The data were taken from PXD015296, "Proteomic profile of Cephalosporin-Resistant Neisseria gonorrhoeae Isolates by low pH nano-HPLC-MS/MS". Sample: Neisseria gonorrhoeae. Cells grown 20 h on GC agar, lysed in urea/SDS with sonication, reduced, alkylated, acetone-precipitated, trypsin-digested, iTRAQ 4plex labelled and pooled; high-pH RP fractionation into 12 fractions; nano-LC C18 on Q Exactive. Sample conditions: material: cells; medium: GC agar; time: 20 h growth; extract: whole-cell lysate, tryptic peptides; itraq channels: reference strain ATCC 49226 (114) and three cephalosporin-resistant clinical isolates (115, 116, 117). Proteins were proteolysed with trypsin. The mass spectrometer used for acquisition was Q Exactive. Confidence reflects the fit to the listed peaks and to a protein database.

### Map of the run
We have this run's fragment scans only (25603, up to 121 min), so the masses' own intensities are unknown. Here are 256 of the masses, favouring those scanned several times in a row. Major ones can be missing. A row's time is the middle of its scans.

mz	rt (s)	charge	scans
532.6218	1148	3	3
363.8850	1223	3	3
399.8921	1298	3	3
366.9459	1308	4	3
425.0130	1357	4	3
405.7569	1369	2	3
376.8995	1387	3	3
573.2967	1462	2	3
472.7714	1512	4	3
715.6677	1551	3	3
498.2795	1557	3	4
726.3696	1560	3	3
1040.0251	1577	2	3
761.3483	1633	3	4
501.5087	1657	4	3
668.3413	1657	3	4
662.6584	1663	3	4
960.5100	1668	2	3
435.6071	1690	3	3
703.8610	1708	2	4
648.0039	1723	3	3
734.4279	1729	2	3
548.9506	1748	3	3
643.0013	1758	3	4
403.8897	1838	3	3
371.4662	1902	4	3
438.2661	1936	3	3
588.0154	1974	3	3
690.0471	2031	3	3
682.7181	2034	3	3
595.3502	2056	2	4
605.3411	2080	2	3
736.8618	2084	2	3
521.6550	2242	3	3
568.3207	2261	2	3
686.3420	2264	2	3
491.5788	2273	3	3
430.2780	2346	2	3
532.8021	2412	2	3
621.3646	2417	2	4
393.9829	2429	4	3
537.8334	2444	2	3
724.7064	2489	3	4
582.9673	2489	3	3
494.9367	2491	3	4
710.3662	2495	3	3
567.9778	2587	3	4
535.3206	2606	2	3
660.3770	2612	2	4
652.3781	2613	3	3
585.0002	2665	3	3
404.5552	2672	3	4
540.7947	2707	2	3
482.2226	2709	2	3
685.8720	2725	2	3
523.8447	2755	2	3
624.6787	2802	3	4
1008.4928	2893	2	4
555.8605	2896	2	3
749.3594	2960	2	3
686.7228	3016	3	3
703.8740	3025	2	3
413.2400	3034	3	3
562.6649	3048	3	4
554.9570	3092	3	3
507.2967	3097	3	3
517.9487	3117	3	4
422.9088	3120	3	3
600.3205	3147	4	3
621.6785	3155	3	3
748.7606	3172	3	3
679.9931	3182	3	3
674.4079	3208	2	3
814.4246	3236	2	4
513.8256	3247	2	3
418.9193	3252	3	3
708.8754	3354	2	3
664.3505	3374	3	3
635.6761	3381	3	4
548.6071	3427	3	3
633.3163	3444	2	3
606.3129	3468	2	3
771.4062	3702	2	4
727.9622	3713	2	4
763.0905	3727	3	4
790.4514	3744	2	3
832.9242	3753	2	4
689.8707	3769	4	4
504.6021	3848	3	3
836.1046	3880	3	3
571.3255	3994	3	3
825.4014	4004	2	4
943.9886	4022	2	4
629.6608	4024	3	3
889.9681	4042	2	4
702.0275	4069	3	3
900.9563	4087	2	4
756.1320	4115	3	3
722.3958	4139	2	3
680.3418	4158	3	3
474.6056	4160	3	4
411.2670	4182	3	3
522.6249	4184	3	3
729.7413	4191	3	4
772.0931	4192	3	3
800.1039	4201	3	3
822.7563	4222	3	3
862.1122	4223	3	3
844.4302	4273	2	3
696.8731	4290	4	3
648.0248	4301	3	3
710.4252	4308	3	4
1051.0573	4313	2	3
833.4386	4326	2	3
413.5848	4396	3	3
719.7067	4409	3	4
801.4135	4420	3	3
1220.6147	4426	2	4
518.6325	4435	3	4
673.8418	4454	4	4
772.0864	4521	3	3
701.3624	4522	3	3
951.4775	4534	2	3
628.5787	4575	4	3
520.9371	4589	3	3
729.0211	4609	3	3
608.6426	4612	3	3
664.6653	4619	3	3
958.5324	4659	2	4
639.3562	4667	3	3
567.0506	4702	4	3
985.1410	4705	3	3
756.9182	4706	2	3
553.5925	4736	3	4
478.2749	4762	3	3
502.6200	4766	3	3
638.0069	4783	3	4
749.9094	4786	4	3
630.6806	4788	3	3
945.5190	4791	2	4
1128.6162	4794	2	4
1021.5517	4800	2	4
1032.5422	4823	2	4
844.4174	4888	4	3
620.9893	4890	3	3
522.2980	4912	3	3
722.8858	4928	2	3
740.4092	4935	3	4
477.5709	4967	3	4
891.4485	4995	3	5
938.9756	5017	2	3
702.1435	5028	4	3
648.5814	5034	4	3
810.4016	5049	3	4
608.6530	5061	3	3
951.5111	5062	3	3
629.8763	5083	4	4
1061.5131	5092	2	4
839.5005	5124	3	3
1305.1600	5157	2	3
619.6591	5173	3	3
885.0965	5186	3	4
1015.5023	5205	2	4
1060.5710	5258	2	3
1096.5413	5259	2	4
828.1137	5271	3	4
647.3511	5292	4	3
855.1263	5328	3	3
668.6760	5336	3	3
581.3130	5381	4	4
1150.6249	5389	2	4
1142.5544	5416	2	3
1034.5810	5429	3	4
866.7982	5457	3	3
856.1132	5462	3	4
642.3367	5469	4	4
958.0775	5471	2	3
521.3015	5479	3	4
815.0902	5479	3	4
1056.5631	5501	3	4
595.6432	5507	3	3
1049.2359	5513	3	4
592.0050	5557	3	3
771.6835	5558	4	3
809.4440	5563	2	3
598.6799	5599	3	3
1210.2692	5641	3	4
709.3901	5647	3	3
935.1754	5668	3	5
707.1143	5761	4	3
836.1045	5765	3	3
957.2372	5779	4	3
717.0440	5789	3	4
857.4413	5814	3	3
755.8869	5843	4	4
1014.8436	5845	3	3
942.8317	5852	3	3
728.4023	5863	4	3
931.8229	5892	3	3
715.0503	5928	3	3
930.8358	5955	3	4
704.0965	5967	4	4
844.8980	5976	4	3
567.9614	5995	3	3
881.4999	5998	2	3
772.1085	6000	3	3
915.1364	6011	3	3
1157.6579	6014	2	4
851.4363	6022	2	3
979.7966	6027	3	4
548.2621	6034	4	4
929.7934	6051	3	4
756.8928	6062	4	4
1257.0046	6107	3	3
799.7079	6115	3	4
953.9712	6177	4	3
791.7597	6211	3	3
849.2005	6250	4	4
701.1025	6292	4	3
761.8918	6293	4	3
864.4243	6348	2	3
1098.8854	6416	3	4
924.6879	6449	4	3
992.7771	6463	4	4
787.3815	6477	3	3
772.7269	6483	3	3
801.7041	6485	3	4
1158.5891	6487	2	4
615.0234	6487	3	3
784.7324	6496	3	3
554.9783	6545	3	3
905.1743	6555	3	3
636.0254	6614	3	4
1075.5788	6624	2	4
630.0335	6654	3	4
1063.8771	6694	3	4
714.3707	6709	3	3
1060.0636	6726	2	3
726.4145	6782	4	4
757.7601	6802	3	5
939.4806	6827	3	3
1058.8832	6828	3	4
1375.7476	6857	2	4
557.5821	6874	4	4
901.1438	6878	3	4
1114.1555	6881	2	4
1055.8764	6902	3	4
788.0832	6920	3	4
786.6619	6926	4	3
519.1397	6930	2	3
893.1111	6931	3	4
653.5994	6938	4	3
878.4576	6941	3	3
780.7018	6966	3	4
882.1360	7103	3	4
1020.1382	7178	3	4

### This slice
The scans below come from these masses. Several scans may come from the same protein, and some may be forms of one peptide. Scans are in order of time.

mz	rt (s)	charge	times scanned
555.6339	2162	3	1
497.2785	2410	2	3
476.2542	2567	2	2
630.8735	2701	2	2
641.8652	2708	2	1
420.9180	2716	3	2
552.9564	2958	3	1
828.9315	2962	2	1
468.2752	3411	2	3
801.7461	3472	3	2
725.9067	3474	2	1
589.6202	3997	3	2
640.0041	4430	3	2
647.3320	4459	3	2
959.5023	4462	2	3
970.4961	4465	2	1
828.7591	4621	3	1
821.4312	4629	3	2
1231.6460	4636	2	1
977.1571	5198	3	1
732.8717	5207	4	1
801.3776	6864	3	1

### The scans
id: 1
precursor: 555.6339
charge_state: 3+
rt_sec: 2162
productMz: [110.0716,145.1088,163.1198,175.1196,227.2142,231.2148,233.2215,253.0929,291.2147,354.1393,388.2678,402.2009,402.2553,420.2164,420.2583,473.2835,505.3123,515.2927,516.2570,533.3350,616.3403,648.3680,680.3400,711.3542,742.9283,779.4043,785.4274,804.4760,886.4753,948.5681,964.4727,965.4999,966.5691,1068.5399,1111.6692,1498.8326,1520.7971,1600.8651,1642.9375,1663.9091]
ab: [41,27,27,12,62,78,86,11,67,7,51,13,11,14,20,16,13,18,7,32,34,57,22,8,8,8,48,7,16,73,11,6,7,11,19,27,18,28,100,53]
Putative peptide: [iTRAQ4plex]-STSIM[Oxidation]VTHDIEK[iTRAQ4plex] - 90%
Protein: ABC transporter ATP-binding protein (NCTC11421_03025, A0A378W0L6)
Annotated peaks:
291.2147	y1+
420.2583	y2+
648.3680	y4+
785.4274	y5+
886.4753	y6+
420.2164	b3+
680.3400	b5+
779.4043	b6+
515.2927	b4-H2O+
616.3403	b5-CH4SO+
1068.5399	b9-CH4SO+
354.1393	int(THD)
110.0716	imm H
145.1088	tag ion

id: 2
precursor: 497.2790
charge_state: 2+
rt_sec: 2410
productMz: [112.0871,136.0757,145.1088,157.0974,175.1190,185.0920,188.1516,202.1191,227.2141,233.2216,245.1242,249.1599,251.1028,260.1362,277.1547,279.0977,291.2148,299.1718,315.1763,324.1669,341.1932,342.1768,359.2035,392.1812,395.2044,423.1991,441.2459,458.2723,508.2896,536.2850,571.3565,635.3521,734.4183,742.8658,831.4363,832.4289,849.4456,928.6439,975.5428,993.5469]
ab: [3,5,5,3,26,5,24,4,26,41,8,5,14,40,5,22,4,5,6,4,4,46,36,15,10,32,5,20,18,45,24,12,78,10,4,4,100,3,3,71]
Putative peptide: [iTRAQ4plex]-DYLVPSR - 99%
Protein: Aspartate--tRNA(Asp/Asn) ligase (aspS, B4RPA1)
Annotated peaks:
175.1190	y1+
359.2035	y3+
458.2723	y4+
571.3565	y5+
734.4183	y6+
260.1362	b1+
423.1991	b2+
536.2850	b3+
635.3521	b4+
245.1242	y2-NH3+
341.1932	y3-H2O+
342.1768	y3-NH3+
441.2459	y4-NH3+
395.2044	a2+
508.2896	a3+
993.5469	precursor+
157.0974	int(PS-CO)
185.0920	int(PS)
249.1599	int(YL-CO)
277.1547	int(YL)
112.0871	imm R-NH3
136.0757	imm Y
145.1088	tag ion

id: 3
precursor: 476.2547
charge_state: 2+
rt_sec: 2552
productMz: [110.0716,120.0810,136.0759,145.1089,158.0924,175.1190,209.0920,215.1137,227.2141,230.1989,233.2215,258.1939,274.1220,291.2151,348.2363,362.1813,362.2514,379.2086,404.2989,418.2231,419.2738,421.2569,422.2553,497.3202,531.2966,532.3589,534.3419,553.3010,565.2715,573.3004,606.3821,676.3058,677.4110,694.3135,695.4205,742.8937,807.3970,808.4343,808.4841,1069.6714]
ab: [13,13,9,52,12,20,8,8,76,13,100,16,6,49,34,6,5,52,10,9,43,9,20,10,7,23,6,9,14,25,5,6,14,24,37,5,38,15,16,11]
Putative peptide: [iTRAQ4plex]-IEADFGR - 99%
Protein: 2-amino-4-hydroxy-6-hydroxymethyldihydropteridine pyrophosphokinase (folK, A0A1D3E7L9)
Annotated peaks:
175.1190	y1+
379.2086	y3+
565.2715	y5+
694.3135	y6+
258.1939	b1+
573.3004	b4+
158.0924	y1-NH3+
215.1137	y2-NH3+
362.1813	y3-NH3+
676.3058	y6-H2O+
230.1989	a1+
120.0810	imm F
145.1089	tag ion

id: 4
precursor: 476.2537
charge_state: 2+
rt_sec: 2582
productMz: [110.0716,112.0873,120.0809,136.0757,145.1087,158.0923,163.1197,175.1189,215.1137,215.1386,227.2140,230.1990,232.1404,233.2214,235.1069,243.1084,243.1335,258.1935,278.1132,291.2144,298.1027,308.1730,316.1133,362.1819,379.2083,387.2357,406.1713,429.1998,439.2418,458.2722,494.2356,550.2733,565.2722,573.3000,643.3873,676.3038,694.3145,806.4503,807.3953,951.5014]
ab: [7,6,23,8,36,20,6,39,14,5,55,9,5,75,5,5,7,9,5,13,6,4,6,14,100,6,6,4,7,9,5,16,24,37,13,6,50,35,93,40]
The same precursor as scan 3. Shared peaks include that scan's b1+, b4+, y1+, y3+, y5+ and y6+.
Putative peptide: [iTRAQ4plex]-IEADFGR - 99%
Protein: 2-amino-4-hydroxy-6-hydroxymethyldihydropteridine pyrophosphokinase (folK, A0A1D3E7L9)
Annotated peaks:
175.1189	y1+
232.1404	y2+
379.2083	y3+
494.2356	y4+
565.2722	y5+
694.3145	y6+
258.1935	b1+
387.2357	b2+
458.2722	b3+
573.3000	b4+
158.0923	y1-NH3+
215.1137	y2-NH3+
362.1819	y3-NH3+
676.3038	y6-H2O+
230.1990	a1+
951.5014	precursor+
298.1027	int(EAD-H2O)
316.1133	int(EAD)
112.0873	imm R-NH3
120.0809	imm F
145.1087	tag ion

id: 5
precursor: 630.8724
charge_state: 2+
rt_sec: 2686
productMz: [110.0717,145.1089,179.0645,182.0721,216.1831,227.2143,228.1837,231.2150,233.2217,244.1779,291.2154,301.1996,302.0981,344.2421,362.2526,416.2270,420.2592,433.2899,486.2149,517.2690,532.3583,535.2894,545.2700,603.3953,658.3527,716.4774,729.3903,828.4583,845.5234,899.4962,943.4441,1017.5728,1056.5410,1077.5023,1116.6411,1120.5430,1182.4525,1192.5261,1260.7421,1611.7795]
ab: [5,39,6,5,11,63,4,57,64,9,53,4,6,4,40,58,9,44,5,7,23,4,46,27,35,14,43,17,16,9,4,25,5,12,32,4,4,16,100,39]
Putative peptide: [iTRAQ4plex]-VGDELAVAAK[iTRAQ4plex] - 99%
Protein: Isoleucine--tRNA ligase (ileS, Q5FAF5)
Annotated peaks:
291.2154	y1+
362.2526	y2+
433.2899	y3+
532.3583	y4+
603.3953	y5+
716.4774	y6+
845.5234	y7+
1017.5728	y9+
244.1779	b1+
301.1996	b2+
416.2270	b3+
545.2700	b4+
658.3527	b5+
729.3903	b6+
828.4583	b7+
899.4962	b8+
344.2421	y2-H2O+
216.1831	a1+
1260.7421	precursor+
302.0981	int(GDE)
145.1089	tag ion

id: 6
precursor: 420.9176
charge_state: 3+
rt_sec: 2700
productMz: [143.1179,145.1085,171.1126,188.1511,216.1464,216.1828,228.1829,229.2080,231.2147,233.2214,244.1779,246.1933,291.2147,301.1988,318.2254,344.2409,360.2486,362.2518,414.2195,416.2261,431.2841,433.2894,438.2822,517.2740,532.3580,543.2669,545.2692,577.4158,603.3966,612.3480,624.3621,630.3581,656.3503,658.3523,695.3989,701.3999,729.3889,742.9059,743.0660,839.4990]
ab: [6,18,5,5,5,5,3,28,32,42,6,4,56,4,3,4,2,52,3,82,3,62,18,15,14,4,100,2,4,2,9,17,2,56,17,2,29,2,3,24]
The same neutral mass as scan 5, in a different charge state and at about the same time. Recurring here: that scan's b4+, b5+, b6+, y1+, y2+, y3+, y4+ and y5+.
Putative peptide: [iTRAQ4plex]-VGDELAVAAK[iTRAQ4plex] - 99%
Protein: Isoleucine--tRNA ligase (ileS, Q5FAF5)
Annotated peaks:
291.2147	y1+
362.2518	y2+
433.2894	y3+
532.3580	y4+
603.3966	y5+
244.1779	b1+
301.1988	b2+
416.2261	b3+
545.2692	b4+
658.3523	b5+
729.3889	b6+
344.2409	y2-H2O+
216.1828	a1+
517.2740	a4+
630.3581	a5+
701.3999	a6+
143.1179	int(AV-CO)
171.1126	int(AV)
145.1085	tag ion

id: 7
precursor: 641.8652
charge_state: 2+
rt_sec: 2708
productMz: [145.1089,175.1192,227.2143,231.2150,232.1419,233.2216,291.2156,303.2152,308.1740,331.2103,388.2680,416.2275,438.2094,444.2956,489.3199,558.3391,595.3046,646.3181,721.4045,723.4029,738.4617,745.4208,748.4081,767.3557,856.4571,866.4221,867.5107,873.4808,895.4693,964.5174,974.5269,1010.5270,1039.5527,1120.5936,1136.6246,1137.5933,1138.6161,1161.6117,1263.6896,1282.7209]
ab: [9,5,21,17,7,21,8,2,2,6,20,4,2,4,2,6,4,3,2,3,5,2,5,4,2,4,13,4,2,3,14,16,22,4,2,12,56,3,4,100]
Putative peptide: unassigned

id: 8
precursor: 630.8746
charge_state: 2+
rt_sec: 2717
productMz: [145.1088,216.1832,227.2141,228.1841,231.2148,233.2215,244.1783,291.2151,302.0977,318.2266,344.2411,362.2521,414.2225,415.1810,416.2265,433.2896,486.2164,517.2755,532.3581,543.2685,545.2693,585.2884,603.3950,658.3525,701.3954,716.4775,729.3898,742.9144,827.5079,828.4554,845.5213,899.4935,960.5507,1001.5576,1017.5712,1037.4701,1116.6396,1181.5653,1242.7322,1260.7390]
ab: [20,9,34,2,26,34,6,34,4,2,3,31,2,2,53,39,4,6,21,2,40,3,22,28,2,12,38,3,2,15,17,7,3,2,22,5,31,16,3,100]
Same neutral mass as scan 6, at another charge and at about the same time. Shared peaks include scan 6's b4+, b5+, b6+, y1+, y2+, y3+, y4+ and y5+.
Putative peptide: [iTRAQ4plex]-VGDELAVAAK[iTRAQ4plex] - 99%
Protein: Isoleucine--tRNA ligase (ileS, Q5FAF5)
Annotated peaks:
291.2151	y1+
362.2521	y2+
433.2896	y3+
532.3581	y4+
603.3950	y5+
716.4775	y6+
845.5213	y7+
960.5507	y8+
1017.5712	y9+
244.1783	b1+
416.2265	b3+
545.2693	b4+
658.3525	b5+
729.3898	b6+
828.4554	b7+
899.4935	b8+
344.2411	y2-H2O+
827.5079	y7-H2O+
216.1832	a1+
517.2755	a4+
701.3954	a6+
1260.7390	precursor+
302.0977	int(GDE)
415.1810	int(GDEL)
145.1088	tag ion

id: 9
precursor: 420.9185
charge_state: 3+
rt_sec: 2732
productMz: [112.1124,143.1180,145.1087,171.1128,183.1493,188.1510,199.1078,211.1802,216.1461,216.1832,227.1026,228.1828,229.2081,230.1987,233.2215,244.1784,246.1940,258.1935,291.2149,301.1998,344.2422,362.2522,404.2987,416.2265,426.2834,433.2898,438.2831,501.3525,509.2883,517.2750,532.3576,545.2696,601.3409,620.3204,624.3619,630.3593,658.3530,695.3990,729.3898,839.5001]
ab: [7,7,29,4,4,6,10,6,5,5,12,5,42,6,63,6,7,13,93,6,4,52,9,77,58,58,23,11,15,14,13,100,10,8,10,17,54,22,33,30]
The same neutral mass as scan 8, at another charge and at about the same time. Shared peaks include that scan's b3+, b4+, b5+, b6+, y1+, y2+, y3+ and y4+.
Putative peptide: [iTRAQ4plex]-VGDELAVAAK[iTRAQ4plex] - 99%
Protein: Isoleucine--tRNA ligase (ileS, Q5FAF5)
Annotated peaks:
291.2149	y1+
362.2522	y2+
433.2898	y3+
532.3576	y4+
509.2883	y9++
244.1784	b1+
301.1998	b2+
416.2265	b3+
545.2696	b4+
658.3530	b5+
729.3898	b6+
344.2422	y2-H2O+
216.1832	a1+
517.2750	a4+
630.3593	a5+
143.1180	int(AV-CO)
171.1128	int(AV)
145.1087	tag ion

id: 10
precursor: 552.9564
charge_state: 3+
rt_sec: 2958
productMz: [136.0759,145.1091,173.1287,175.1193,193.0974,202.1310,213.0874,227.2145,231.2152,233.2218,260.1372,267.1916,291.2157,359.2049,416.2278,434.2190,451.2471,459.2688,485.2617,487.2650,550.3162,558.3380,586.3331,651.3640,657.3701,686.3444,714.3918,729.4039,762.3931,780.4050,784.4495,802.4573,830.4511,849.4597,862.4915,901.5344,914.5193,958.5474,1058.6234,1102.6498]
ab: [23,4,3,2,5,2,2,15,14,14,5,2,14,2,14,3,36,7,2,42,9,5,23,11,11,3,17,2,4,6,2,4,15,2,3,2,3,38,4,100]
Putative peptide: [iTRAQ4plex]-DVGAVAGYETVC[Carbamidomethyl]K[iTRAQ4plex] - 99%
Protein: Isoleucine--tRNA ligase (ileS, Q5FAF5)
Annotated peaks:
291.2157	y1+
451.2471	y2+
550.3162	y3+
651.3640	y4+
780.4050	y5+
260.1372	b1+
359.2049	b2+
416.2278	b3+
487.2650	b4+
586.3331	b5+
657.3701	b6+
714.3918	b7+
434.2190	y2-NH3+
762.3931	y5-H2O+
459.2688	a4+
558.3380	a5+
136.0759	imm Y
145.1091	tag ion

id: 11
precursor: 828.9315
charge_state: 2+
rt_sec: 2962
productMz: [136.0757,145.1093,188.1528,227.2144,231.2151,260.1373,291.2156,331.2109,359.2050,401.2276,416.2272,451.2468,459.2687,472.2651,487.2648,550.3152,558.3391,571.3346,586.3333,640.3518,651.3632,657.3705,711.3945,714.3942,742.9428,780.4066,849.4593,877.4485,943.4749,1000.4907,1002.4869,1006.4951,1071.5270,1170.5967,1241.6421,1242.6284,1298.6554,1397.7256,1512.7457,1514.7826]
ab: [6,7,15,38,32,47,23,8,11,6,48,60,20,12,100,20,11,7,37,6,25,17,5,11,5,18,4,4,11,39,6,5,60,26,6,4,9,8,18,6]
The same neutral mass as scan 10, at another charge and at about the same time. The peaks in common include that scan's b5+, b6+, b7+, y1+, y2+, y3+, y4+ and y5+.
Putative peptide: [iTRAQ4plex]-DVGAVAGYETVC[Carbamidomethyl]K[iTRAQ4plex] - 99%
Protein: Isoleucine--tRNA ligase (ileS, Q5FAF5)
Annotated peaks:
291.2156	y1+
451.2468	y2+
550.3152	y3+
651.3632	y4+
780.4066	y5+
943.4749	y6+
1000.4907	y7+
1071.5270	y8+
1170.5967	y9+
1241.6421	y10+
1298.6554	y11+
1397.7256	y12+
260.1373	b1+
359.2050	b2+
416.2272	b3+
487.2648	b4+
586.3333	b5+
657.3705	b6+
714.3942	b7+
877.4485	b8+
1006.4951	b9+
331.2109	a2+
459.2687	a4+
558.3391	a5+
849.4593	a8+
136.0757	imm Y
145.1093	tag ion

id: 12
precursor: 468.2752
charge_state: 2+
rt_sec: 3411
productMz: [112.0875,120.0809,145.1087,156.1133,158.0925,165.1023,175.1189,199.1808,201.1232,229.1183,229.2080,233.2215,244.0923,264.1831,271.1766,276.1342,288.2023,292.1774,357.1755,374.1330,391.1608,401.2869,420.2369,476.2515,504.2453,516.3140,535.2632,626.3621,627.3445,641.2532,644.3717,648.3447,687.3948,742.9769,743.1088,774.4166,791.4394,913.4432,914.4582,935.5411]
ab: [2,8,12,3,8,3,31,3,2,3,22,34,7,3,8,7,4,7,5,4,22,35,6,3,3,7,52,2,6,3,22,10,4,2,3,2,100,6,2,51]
Putative peptide: [iTRAQ4plex]-FGADILR - 99%
Protein: Isoleucine--tRNA ligase (ileS, Q5FAF5)
Annotated peaks:
175.1189	y1+
288.2023	y2+
401.2869	y3+
516.3140	y4+
644.3717	y6+
292.1774	b1+
420.2369	b3+
535.2632	b4+
648.3447	b5+
158.0925	y1-NH3+
271.1766	y2-NH3+
626.3621	y6-H2O+
627.3445	y6-NH3+
264.1831	a1+
935.5411	precursor+
201.1232	int(DI-CO)
229.1183	int(DI)
244.0923	int(GAD)
357.1755	int(GADI)
112.0875	imm R-NH3
120.0809	imm F
145.1087	tag ion

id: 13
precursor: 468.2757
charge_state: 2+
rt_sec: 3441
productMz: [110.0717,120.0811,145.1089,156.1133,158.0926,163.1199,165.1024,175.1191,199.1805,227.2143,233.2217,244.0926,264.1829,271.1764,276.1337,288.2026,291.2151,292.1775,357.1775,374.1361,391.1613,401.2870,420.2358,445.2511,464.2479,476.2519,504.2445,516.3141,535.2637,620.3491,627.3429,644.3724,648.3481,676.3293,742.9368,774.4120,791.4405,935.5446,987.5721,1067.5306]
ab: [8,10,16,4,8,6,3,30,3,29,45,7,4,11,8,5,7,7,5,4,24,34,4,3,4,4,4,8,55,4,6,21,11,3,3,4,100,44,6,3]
Same precursor as scan 12. Shared peaks include that scan's b3+, b4+, b5+, y1+, y2+, y3+, y4+ and y6+.
Putative peptide: [iTRAQ4plex]-FGADILR - 99%
Protein: Isoleucine--tRNA ligase (ileS, Q5FAF5)
Annotated peaks:
175.1191	y1+
288.2026	y2+
401.2870	y3+
516.3141	y4+
644.3724	y6+
292.1775	b1+
420.2358	b3+
535.2637	b4+
648.3481	b5+
158.0926	y1-NH3+
271.1764	y2-NH3+
627.3429	y6-NH3+
264.1829	a1+
620.3491	a5+
935.5446	precursor+
244.0926	int(GAD)
357.1775	int(GADI)
120.0811	imm F
145.1089	tag ion

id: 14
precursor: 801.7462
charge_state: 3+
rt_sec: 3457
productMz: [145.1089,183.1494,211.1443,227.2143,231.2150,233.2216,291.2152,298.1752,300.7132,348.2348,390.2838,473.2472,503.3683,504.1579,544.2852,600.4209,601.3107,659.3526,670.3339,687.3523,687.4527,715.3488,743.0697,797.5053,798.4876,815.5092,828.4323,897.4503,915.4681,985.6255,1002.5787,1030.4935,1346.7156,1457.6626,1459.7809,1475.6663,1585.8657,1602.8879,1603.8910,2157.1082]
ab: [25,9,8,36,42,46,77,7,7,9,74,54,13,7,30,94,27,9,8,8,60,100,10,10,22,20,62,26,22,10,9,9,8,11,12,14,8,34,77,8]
Putative peptide: [iTRAQ4plex]-VNDAGNLSN[Deamidated]GEDSGLQSPIVK[iTRAQ4plex] - 90%
Protein: Aspartate--tRNA(Asp/Asn) ligase (aspS, B4RPA1)
Annotated peaks:
291.2152	y1+
390.2838	y2+
503.3683	y3+
600.4209	y4+
300.7132	y4++
687.4527	y5+
815.5092	y6+
985.6255	y8+
473.2472	b3+
544.2852	b4+
601.3107	b5+
715.3488	b6+
828.4323	b7+
915.4681	b8+
1030.4935	b9+
797.5053	y6-H2O+
798.4876	y6-NH3+
897.4503	b8-H2O+
687.3523	a6+
183.1494	int(PI-CO)
211.1443	int(PI)
298.1752	int(SPI)
145.1089	tag ion

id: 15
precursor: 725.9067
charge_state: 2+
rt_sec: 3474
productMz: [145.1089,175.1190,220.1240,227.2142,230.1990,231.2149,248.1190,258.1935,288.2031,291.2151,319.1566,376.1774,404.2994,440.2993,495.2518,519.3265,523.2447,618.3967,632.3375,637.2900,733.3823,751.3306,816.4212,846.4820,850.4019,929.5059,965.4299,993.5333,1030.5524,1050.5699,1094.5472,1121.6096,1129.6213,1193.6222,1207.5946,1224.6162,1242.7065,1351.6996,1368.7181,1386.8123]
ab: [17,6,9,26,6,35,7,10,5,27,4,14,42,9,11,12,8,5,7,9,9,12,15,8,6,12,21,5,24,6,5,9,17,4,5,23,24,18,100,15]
Putative peptide: [iTRAQ4plex]-LVTLM[Oxidation]TGAESIR - 90%
Protein: Aspartate--tRNA(Asp/Asn) ligase (aspS, B4RPA1)
Annotated peaks:
175.1190	y1+
288.2031	y2+
632.3375	y6+
733.3823	y7+
1094.5472	y10+
1193.6222	y11+
258.1935	b1+
816.4212	y8-CH4SO+
929.5059	y9-CH4SO+
1030.5524	y10-CH4SO+
1129.6213	y11-CH4SO+
440.2993	b3-H2O+
230.1990	a1+
145.1089	tag ion

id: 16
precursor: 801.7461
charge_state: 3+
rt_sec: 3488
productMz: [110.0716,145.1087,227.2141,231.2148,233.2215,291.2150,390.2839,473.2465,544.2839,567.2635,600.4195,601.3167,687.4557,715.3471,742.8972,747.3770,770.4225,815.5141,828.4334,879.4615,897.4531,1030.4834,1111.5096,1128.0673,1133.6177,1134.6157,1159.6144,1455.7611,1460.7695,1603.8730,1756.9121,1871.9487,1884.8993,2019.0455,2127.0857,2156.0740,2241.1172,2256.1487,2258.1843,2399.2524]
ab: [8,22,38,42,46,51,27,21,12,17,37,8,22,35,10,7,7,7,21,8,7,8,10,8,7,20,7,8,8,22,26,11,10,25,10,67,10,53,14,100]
The same precursor as scan 14. Recurring here: scan 14's b6+, b7+, b9+, y1+, y2+, y4+, y5+ and y6+.
Putative peptide: [iTRAQ4plex]-VNDAGNLSN[Deamidated]GEDSGLQSPIVK[iTRAQ4plex] - 95%
Protein: Aspartate--tRNA(Asp/Asn) ligase (aspS, B4RPA1)
Annotated peaks:
291.2150	y1+
390.2839	y2+
600.4195	y4+
687.4557	y5+
815.5141	y6+
473.2465	b3+
544.2839	b4+
601.3167	b5+
715.3471	b6+
828.4334	b7+
1030.4834	b9+
897.4531	b8-H2O+
145.1087	tag ion

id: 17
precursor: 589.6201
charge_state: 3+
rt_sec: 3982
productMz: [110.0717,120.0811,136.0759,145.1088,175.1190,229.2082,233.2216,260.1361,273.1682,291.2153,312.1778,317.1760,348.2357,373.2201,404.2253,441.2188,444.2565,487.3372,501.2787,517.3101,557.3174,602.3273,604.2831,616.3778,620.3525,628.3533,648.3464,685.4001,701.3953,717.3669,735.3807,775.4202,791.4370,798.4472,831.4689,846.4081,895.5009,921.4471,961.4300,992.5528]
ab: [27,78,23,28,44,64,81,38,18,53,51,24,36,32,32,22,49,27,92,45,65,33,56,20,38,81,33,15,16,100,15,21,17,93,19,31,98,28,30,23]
Putative peptide: [iTRAQ4plex]-DLAGFSADELYEHR - 99%
Protein: ABC transporter ATP-binding protein (NCTC11421_03025, A0A378W0L6)
Annotated peaks:
175.1190	y1+
312.1778	y2+
441.2188	y3+
604.2831	y4+
717.3669	y5+
846.4081	y6+
961.4300	y7+
260.1361	b1+
373.2201	b2+
444.2565	b3+
501.2787	b4+
648.3464	b5+
735.3807	b6+
921.4471	b8+
620.3525	a5+
110.0717	imm H
120.0811	imm F
136.0759	imm Y
145.1088	tag ion

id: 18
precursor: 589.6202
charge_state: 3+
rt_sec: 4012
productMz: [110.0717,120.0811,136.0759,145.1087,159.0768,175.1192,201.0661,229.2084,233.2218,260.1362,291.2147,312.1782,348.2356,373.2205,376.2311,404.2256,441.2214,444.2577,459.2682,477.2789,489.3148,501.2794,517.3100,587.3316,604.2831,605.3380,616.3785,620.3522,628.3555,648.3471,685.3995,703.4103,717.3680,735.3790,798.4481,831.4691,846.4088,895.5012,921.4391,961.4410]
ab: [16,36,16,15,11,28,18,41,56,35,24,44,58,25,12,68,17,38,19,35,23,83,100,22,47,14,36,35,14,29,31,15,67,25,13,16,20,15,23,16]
The same precursor as scan 17. Recurring here: scan 17's b8+, y1+, y2+, y3+, y4+, y5+, y6+ and y7+.
Putative peptide: [iTRAQ4plex]-DLAGFSADELYEHR - 99%
Protein: ABC transporter ATP-binding protein (NCTC11421_03025, A0A378W0L6)
Annotated peaks:
175.1192	y1+
312.1782	y2+
441.2214	y3+
604.2831	y4+
717.3680	y5+
846.4088	y6+
961.4410	y7+
260.1362	b1+
373.2205	b2+
444.2577	b3+
501.2794	b4+
648.3471	b5+
735.3790	b6+
921.4391	b8+
620.3522	a5+
159.0768	int(SA)
110.0717	imm H
120.0811	imm F
136.0759	imm Y
145.1087	tag ion

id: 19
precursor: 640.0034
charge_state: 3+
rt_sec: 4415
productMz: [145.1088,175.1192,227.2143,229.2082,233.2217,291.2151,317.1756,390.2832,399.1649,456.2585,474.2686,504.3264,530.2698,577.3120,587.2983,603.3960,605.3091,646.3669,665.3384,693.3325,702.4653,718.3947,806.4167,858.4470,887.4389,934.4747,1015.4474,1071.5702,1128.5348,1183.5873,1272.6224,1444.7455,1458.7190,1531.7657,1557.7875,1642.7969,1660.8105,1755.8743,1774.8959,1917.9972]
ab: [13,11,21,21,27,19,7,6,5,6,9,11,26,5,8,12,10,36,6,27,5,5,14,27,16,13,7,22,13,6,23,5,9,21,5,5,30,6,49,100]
Putative peptide: [iTRAQ4plex]-LESMIEGRPDWVVSR - 99%
Protein: Isoleucine--tRNA ligase (ileS, Q5FAF5)
Annotated peaks:
175.1192	y1+
646.3669	y5+
858.4470	y7+
1071.5702	y9+
1444.7455	y12+
1531.7657	y13+
1660.8105	y14+
474.2686	b3+
605.3091	b4+
718.3947	b5+
1458.7190	b11+
1557.7875	b12+
1183.5873	y10-NH3+
1642.7969	y14-H2O+
456.2585	b3-H2O+
587.2983	b4-H2O+
577.3120	a4+
1917.9972	precursor+
399.1649	int(PDW)
145.1088	tag ion
Further peaks fit a co-eluting peptide: [iTRAQ4plex]-NVGDYLQVGQVVNVK[iTRAQ4plex]/3 at m/z 640.70, with y1+ 291.2151, y2+ 390.2832, y3+ 504.3264, b4+ 530.2698, y4+ 603.3960, b5+ 693.3325, y5+ 702.4653, b6+ 806.4167, b7+ 934.4747

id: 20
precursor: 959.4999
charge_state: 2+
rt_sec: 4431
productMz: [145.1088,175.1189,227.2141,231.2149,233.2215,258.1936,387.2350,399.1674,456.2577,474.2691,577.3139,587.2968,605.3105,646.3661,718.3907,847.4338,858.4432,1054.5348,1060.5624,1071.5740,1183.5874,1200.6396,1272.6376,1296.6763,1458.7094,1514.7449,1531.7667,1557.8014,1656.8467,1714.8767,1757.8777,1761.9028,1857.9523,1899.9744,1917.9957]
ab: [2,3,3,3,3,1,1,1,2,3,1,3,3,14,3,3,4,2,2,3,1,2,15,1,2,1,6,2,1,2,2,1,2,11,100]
The same neutral mass as scan 19, in a different charge state and at about the same time. The peaks in common include scan 19's b5+, b11+, b12+, y1+, y5+, y7+, y9+ and y13+.
Putative peptide: [iTRAQ4plex]-LESMIEGRPDWVVSR - 99%
Protein: Isoleucine--tRNA ligase (ileS, Q5FAF5)
Annotated peaks:
175.1189	y1+
646.3661	y5+
858.4432	y7+
1071.5740	y9+
1531.7667	y13+
258.1936	b1+
387.2350	b2+
474.2691	b3+
605.3105	b4+
718.3907	b5+
847.4338	b6+
1060.5624	b8+
1272.6376	b10+
1458.7094	b11+
1557.8014	b12+
1656.8467	b13+
1054.5348	y9-NH3+
1183.5874	y10-NH3+
1296.6763	y11-NH3+
1514.7449	y13-NH3+
456.2577	b3-H2O+
587.2968	b4-H2O+
577.3139	a4+
1917.9957	precursor+
399.1674	int(PDW)
145.1088	tag ion

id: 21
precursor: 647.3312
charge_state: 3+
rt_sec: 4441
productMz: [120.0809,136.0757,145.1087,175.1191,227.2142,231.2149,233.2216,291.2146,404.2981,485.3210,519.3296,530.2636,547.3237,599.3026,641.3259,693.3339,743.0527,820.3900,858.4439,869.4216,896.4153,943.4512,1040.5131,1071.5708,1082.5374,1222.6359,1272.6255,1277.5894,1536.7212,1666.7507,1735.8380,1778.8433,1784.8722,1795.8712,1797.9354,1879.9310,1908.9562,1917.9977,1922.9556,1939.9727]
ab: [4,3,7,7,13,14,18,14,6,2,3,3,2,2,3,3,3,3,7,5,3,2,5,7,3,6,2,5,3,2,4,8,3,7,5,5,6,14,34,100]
Putative peptide: [iTRAQ4plex]-LESMIEGRPDWVVSR with a sodium ion in place of a proton (+21.982 Da); the site is not settled - 40%
Protein: Isoleucine--tRNA ligase (ileS, Q5FAF5), if the peptide is right
Annotated peaks:
175.1191	y1+
858.4439	y7+
1071.5708	y9+
869.4216	b6+
1082.5374	b8+
1536.7212	y13-NH3+
1277.5894	b10-NH3+
641.3259	precursor-H2O+++
1939.9727	precursor+
145.1087	tag ion

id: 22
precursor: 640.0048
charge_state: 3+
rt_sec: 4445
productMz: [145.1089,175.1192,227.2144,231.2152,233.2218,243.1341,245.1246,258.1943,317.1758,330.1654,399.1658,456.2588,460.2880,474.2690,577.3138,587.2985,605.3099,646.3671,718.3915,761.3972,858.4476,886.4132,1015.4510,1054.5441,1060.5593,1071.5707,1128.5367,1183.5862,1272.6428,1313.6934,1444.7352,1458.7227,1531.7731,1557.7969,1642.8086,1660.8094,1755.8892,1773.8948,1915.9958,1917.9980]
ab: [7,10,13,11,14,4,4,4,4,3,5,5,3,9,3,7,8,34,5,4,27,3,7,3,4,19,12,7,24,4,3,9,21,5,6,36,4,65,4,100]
Same precursor as scan 19. Recurring here: that scan's b12+, y1+, y5+, y7+, y9+, y12+, y13+ and y14+.
Putative peptide: [iTRAQ4plex]-LESMIEGRPDWVVSR - 99%
Protein: Isoleucine--tRNA ligase (ileS, Q5FAF5)
Annotated peaks:
175.1192	y1+
460.2880	y4+
646.3671	y5+
761.3972	y6+
858.4476	y7+
1071.5707	y9+
1313.6934	y11+
1444.7352	y12+
1531.7731	y13+
1660.8094	y14+
258.1943	b1+
474.2690	b3+
605.3099	b4+
718.3915	b5+
1060.5593	b8+
1272.6428	b10+
1458.7227	b11+
1557.7969	b12+
245.1246	y2-NH3+
1054.5441	y9-NH3+
1183.5862	y10-NH3+
1642.8086	y14-H2O+
456.2588	b3-H2O+
587.2985	b4-H2O+
577.3138	a4+
1917.9980	precursor+
243.1341	int(IE)
399.1658	int(PDW)
145.1089	tag ion

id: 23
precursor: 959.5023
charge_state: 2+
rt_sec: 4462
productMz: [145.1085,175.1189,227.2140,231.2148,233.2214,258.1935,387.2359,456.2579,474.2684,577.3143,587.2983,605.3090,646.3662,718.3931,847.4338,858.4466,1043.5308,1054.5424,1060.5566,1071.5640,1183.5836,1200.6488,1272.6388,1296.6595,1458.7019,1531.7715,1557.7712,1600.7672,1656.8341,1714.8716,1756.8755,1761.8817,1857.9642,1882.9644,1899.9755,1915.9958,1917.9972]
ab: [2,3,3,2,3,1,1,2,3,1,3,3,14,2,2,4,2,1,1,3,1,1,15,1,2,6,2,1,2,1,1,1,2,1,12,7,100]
The same neutral mass as scan 19, in a different charge state. The peaks in common include that scan's b4+, b5+, b12+, y1+, y5+, y7+, y9+ and y13+.
Putative peptide: [iTRAQ4plex]-LESMIEGRPDWVVSR - 99%
Protein: Isoleucine--tRNA ligase (ileS, Q5FAF5)
Annotated peaks:
175.1189	y1+
646.3662	y5+
858.4466	y7+
1071.5640	y9+
1531.7715	y13+
258.1935	b1+
387.2359	b2+
474.2684	b3+
605.3090	b4+
718.3931	b5+
847.4338	b6+
1060.5566	b8+
1272.6388	b10+
1557.7712	b12+
1054.5424	y9-NH3+
1183.5836	y10-NH3+
1296.6595	y11-NH3+
456.2579	b3-H2O+
587.2983	b4-H2O+
1043.5308	b8-NH3+
577.3143	a4+
1917.9972	precursor+
145.1085	tag ion

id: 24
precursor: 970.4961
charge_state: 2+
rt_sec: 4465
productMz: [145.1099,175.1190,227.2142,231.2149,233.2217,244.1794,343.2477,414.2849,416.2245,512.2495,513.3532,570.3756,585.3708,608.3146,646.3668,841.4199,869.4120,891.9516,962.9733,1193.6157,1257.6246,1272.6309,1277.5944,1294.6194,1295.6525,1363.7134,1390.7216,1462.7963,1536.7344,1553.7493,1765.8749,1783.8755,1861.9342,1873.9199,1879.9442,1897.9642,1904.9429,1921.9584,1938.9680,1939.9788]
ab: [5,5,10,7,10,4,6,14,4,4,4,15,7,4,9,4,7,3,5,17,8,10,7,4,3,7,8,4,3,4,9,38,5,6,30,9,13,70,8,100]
Putative peptide: [iTRAQ4plex]-LESMIEGRPDWVVSR, carrying a sodium ion in place of a proton (+21.982 Da) at an undetermined site - 40%
Protein: Isoleucine--tRNA ligase (ileS, Q5FAF5), if the peptide is right
Annotated peaks:
175.1190	y1+
646.3668	y5+
1553.7493	y13+
869.4120	b6+
1294.6194	b10+
1765.8749	b14+
841.4199	y7-NH3+
1536.7344	y13-NH3+
1277.5944	b10-NH3+
1939.9788	precursor+
145.1099	tag ion

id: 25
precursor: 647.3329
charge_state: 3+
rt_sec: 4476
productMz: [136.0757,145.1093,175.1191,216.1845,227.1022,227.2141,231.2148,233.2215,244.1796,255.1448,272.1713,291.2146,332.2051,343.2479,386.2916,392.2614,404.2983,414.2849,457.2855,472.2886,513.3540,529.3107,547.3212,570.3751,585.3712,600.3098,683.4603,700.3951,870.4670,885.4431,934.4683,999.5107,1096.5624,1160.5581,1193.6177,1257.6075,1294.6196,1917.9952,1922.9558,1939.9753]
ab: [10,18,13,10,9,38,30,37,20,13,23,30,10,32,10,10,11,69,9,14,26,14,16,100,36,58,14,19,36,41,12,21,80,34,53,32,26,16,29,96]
Putative peptide: [iTRAQ4plex]-LESMIEGRPDWVVSR with a sodium ion in place of a proton (+21.982 Da); the site is not settled - 40%; alternatively [iTRAQ4plex]-GFDTNGRRM[Oxidation]WNVGIR with an M+1 precursor - 10%
Protein: Isoleucine--tRNA ligase (ileS, Q5FAF5), if the peptide is right
Annotated peaks (first sequence):
175.1191	y1+
1294.6196	b10+
700.3951	b5-H2O+
1939.9753	precursor+
145.1093	tag ion

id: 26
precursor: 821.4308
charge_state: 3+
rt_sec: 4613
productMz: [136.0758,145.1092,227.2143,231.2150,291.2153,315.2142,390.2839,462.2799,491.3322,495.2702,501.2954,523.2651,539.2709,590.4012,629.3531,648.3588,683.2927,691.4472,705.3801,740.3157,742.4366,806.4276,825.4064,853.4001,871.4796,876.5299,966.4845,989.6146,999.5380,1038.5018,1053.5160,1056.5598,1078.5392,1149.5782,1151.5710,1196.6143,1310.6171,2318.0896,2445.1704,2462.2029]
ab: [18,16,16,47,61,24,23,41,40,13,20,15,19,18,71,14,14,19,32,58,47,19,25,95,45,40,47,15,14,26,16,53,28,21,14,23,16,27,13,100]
Putative peptide: [iTRAQ4plex]-TNYC[Carbamidomethyl]GLISEQYLGQTVTVK[iTRAQ4plex] - 99%
Protein: Aspartate--tRNA(Asp/Asn) ligase (aspS, B4RPA1)
Annotated peaks:
291.2153	y1+
390.2839	y2+
491.3322	y3+
590.4012	y4+
691.4472	y5+
876.5299	y7+
989.6146	y8+
523.2651	b3+
683.2927	b4+
740.3157	b5+
853.4001	b6+
966.4845	b7+
1053.5160	b8+
1310.6171	b10+
495.2702	a3+
825.4064	a6+
136.0758	imm Y
145.1092	tag ion
Further peaks fit a co-eluting peptide: [iTRAQ4plex]-AVWQLEQGASVAGTNTGWGNK[iTRAQ4plex]/3 at m/z 821.43, with b2+ 315.2142, y3+ 462.2799, b3+ 501.2954, b4+ 629.3531, y4+ 648.3588, y5+ 705.3801, b5+ 742.4366, y6+ 806.4276, b6+ 871.4796, b7+ 999.5380, b8+ 1056.5598, y9+ 1078.5392, y10+ 1149.5782

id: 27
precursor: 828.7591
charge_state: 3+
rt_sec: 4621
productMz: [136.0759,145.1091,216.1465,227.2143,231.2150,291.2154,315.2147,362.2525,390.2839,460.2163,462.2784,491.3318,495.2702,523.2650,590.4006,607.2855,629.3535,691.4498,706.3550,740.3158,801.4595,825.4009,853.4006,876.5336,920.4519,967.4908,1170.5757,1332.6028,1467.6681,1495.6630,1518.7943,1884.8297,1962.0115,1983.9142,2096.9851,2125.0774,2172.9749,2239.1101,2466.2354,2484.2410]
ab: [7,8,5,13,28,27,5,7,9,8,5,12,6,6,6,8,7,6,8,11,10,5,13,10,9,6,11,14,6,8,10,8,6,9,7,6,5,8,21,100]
Compared with scan 26, this peptide measures about 21.98 Da heavier. Recurring here: that scan's b5+, b6+, y1+, y2+, y3+, y4+, y5+ and y7+. Moved by the same mass: scan 26's b10+ to 1332.6028.
Putative peptide: [iTRAQ4plex]-TNYC[Carbamidomethyl]GLISEQYLGQTVTVK[iTRAQ4plex] and a sodium ion in place of a proton (+21.982 Da), position not fixed by the fragments - 90%
Protein: Aspartate--tRNA(Asp/Asn) ligase (aspS, B4RPA1)
Annotated peaks:
291.2154	y1+
390.2839	y2+
491.3318	y3+
590.4006	y4+
691.4498	y5+
876.5336	y7+
1518.7943	y12+
1962.0115	y16+
2125.0774	y17+
2239.1101	y18+
523.2650	b3+
740.3158	b5+
853.4006	b6+
1332.6028	b10+
1495.6630	b11+
495.2702	a3+
825.4009	a6+
1467.6681	a11+
136.0759	imm Y
145.1091	tag ion

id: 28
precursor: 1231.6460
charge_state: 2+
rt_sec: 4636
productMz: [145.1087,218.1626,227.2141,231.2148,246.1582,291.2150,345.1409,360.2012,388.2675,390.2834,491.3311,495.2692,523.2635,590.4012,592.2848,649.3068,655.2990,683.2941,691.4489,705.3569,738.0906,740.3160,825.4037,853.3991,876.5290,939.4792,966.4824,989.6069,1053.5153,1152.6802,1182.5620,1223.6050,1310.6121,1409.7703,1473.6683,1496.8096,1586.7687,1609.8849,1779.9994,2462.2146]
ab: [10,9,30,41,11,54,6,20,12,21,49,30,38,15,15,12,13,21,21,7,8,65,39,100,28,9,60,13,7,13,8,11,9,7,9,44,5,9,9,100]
The same neutral mass as scan 26, in a different charge state and at about the same time. Shared peaks include scan 26's b10+, y1+, y2+, y3+, y4+, y5+, y7+ and y8+.
Putative peptide: [iTRAQ4plex]-TNYC[Carbamidomethyl]GLISEQYLGQTVTVK[iTRAQ4plex] - 99%
Protein: Aspartate--tRNA(Asp/Asn) ligase (aspS, B4RPA1)
Annotated peaks:
291.2150	y1+
390.2834	y2+
491.3311	y3+
590.4012	y4+
691.4489	y5+
876.5290	y7+
989.6069	y8+
1152.6802	y9+
1409.7703	y11+
1496.8096	y12+
1609.8849	y13+
1779.9994	y15+
246.1582	b1+
360.2012	b2+
523.2635	b3+
683.2941	b4+
740.3160	b5+
853.3991	b6+
966.4824	b7+
1053.5153	b8+
1182.5620	b9+
1310.6121	b10+
1473.6683	b11+
1586.7687	b12+
218.1626	a1+
495.2692	a3+
655.2990	a4+
825.4037	a6+
345.1409	int(SEQ)
145.1087	tag ion

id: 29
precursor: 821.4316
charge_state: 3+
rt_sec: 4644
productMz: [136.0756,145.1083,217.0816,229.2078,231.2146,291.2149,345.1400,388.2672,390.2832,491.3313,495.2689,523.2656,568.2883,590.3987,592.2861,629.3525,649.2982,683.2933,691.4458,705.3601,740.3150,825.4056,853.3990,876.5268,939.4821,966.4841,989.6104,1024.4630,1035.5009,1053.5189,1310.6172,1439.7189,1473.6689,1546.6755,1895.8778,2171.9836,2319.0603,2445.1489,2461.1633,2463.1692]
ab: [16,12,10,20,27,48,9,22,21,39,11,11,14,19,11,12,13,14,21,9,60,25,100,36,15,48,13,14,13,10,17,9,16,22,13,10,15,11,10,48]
Same precursor as scan 26. Recurring here: scan 26's b10+, y1+, y2+, y3+, y4+, y5+, y7+ and y8+.
Putative peptide: [iTRAQ4plex]-TNYC[Carbamidomethyl]GLISEQYLGQTVTVK[iTRAQ4plex] - 99%
Protein: Aspartate--tRNA(Asp/Asn) ligase (aspS, B4RPA1)
Annotated peaks:
291.2149	y1+
390.2832	y2+
491.3313	y3+
590.3987	y4+
691.4458	y5+
876.5268	y7+
989.6104	y8+
523.2656	b3+
683.2933	b4+
740.3150	b5+
853.3990	b6+
966.4841	b7+
1053.5189	b8+
1310.6172	b10+
1473.6689	b11+
1035.5009	b8-H2O+
495.2689	a3+
825.4056	a6+
217.0816	int(SE)
345.1400	int(SEQ)
136.0756	imm Y
145.1083	tag ion

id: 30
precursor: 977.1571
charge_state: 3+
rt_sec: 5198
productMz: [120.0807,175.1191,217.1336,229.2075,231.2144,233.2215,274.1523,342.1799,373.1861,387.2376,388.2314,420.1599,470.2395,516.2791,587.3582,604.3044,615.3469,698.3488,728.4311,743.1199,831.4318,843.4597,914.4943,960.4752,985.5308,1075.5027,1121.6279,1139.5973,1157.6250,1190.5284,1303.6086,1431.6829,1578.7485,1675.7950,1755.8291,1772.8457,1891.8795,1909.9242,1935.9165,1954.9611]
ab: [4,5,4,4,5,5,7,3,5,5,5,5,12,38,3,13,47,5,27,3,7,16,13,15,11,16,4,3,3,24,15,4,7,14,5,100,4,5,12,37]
Putative peptide: [iTRAQ4plex]-EIEVLN[Deamidated]AAATPPFQIDDENISENVR - 99%
Protein: Aspartate--tRNA(Asp/Asn) ligase (aspS, B4RPA1)
Annotated peaks:
175.1191	y1+
388.2314	y3+
604.3044	y5+
831.4318	y7+
960.4752	y8+
1075.5027	y9+
1190.5284	y10+
1303.6086	y11+
1431.6829	y12+
1578.7485	y13+
1675.7950	y14+
1772.8457	y15+
274.1523	b1+
387.2376	b2+
516.2791	b3+
615.3469	b4+
728.4311	b5+
843.4597	b6+
914.4943	b7+
985.5308	b8+
1157.6250	b10+
1755.8291	y15-NH3+
1139.5973	b10-H2O+
342.1799	int(PPF)
373.1861	int(PFQ)
470.2395	int(PPFQ)
698.3488	int(PPFQID)
120.0807	imm F

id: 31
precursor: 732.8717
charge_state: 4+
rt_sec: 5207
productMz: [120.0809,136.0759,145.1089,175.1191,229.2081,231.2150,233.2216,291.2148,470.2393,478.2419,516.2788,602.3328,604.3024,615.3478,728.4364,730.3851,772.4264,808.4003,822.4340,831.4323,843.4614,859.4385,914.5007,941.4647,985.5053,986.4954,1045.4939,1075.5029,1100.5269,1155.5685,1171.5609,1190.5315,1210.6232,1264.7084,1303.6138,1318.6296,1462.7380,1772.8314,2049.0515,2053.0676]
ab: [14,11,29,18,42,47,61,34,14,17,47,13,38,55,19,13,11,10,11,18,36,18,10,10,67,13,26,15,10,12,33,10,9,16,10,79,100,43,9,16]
Against scan 30, this peptide measures about 0.99 Da lighter. Recurring here: that scan's b5+, y1+, y5+, y7+, y9+, y10+, y11+ and y15+.
Putative peptide: [iTRAQ4plex]-EIEVLNAAATPPFQIDDENISENVR - 90%
Protein: Aspartate--tRNA(Asp/Asn) ligase (aspS, B4RPA1)
Annotated peaks:
175.1191	y1+
604.3024	y5+
831.4323	y7+
1075.5029	y9+
1190.5315	y10+
1303.6138	y11+
1772.8314	y15+
516.2788	b3+
615.3478	b4+
728.4364	b5+
470.2393	int(PPFQ)
120.0809	imm F
145.1089	tag ion

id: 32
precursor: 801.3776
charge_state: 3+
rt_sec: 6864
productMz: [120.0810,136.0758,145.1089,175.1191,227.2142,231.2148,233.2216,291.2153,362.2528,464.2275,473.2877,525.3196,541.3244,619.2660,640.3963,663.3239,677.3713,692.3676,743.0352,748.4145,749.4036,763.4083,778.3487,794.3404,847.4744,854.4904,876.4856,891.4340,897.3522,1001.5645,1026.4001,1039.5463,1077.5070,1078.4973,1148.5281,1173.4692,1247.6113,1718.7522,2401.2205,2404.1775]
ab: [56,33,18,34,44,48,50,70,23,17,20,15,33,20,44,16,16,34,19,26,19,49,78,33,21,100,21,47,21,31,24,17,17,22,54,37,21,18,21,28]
Putative peptide: [iTRAQ4plex]-PLWVVDFPMFEYDEEADR - 99%
Protein: Aspartate--tRNA(Asp/Asn) ligase (aspS, B4RPA1)
Annotated peaks:
175.1191	y1+
619.2660	y5+
897.3522	y7+
1026.4001	y8+
1173.4692	y9+
541.3244	b3+
640.3963	b4+
854.4904	b6+
1001.5645	b7+
120.0810	imm F
136.0758	imm Y
145.1089	tag ion

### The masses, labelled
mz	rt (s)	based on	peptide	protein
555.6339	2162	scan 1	[iTRAQ4plex]-STSIM[Oxidation]VTHDIEK[iTRAQ4plex]	ABC transporter ATP-binding protein (A0A378W0L6)
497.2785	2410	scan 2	[iTRAQ4plex]-DYLVPSR	aspS
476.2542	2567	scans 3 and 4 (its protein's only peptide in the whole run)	[iTRAQ4plex]-IEADFGR	folK (rests on one peptide)
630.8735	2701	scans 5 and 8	[iTRAQ4plex]-VGDELAVAAK[iTRAQ4plex]	ileS
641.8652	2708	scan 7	unknown	-
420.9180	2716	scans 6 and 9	[iTRAQ4plex]-VGDELAVAAK[iTRAQ4plex]	ileS
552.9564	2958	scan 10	[iTRAQ4plex]-DVGAVAGYETVC[Carbamidomethyl]K[iTRAQ4plex]	ileS
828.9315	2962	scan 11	[iTRAQ4plex]-DVGAVAGYETVC[Carbamidomethyl]K[iTRAQ4plex]	ileS
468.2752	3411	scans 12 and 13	[iTRAQ4plex]-FGADILR	ileS
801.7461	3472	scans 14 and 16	[iTRAQ4plex]-VNDAGNLSN[Deamidated]GEDSGLQSPIVK[iTRAQ4plex]	aspS
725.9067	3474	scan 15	[iTRAQ4plex]-LVTLM[Oxidation]TGAESIR	aspS
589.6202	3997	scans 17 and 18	[iTRAQ4plex]-DLAGFSADELYEHR	ABC transporter ATP-binding protein (A0A378W0L6)
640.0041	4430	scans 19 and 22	[iTRAQ4plex]-LESMIEGRPDWVVSR	ileS
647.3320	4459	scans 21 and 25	[iTRAQ4plex]-LESMIEGRPDWVVSR plus a sodium ion in place of a proton (+21.982 Da), site not determined (only a guess)	ileS, if the peptide is right
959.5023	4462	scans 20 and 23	[iTRAQ4plex]-LESMIEGRPDWVVSR	ileS
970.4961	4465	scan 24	[iTRAQ4plex]-LESMIEGRPDWVVSR plus a sodium ion in place of a proton (+21.982 Da), site not determined (only a guess)	ileS, if the peptide is right
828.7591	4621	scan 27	[iTRAQ4plex]-TNYC[Carbamidomethyl]GLISEQYLGQTVTVK[iTRAQ4plex] + a sodium ion in place of a proton (+21.982 Da) (site open)	aspS
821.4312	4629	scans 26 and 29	[iTRAQ4plex]-TNYC[Carbamidomethyl]GLISEQYLGQTVTVK[iTRAQ4plex]	aspS
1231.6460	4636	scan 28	[iTRAQ4plex]-TNYC[Carbamidomethyl]GLISEQYLGQTVTVK[iTRAQ4plex]	aspS
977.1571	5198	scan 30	[iTRAQ4plex]-EIEVLN[Deamidated]AAATPPFQIDDENISENVR	aspS
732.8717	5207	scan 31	[iTRAQ4plex]-EIEVLNAAATPPFQIDDENISENVR	aspS
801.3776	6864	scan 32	[iTRAQ4plex]-PLWVVDFPMFEYDEEADR	aspS

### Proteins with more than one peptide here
- Scans 1, 17 and 18: 2 peptides of ABC transporter ATP-binding protein (NCTC11421_03025, A0A378W0L6). These scans cover residues 69-82 and 194-205 of its 267 residues.
- Scans 2, 14, 15, 16, 26, 27, 28, 29, 30, 31 and 32: 6 peptides of Aspartate--tRNA(Asp/Asn) ligase (aspS, B4RPA1). These scans cover residues 3-21, 98-122, 176-182, 355-375, 435-452 and 547-558 of its 602 residues.
- Scans 5, 6, 8, 9, 10, 11, 12, 13, 19, 20, 22 and 23: 4 peptides of Isoleucine--tRNA ligase (ileS, Q5FAF5). These scans cover residues 454-468, 623-629, 876-885 and 901-913 of its 929 residues. Scans 21, 24 and 25 may belong here too.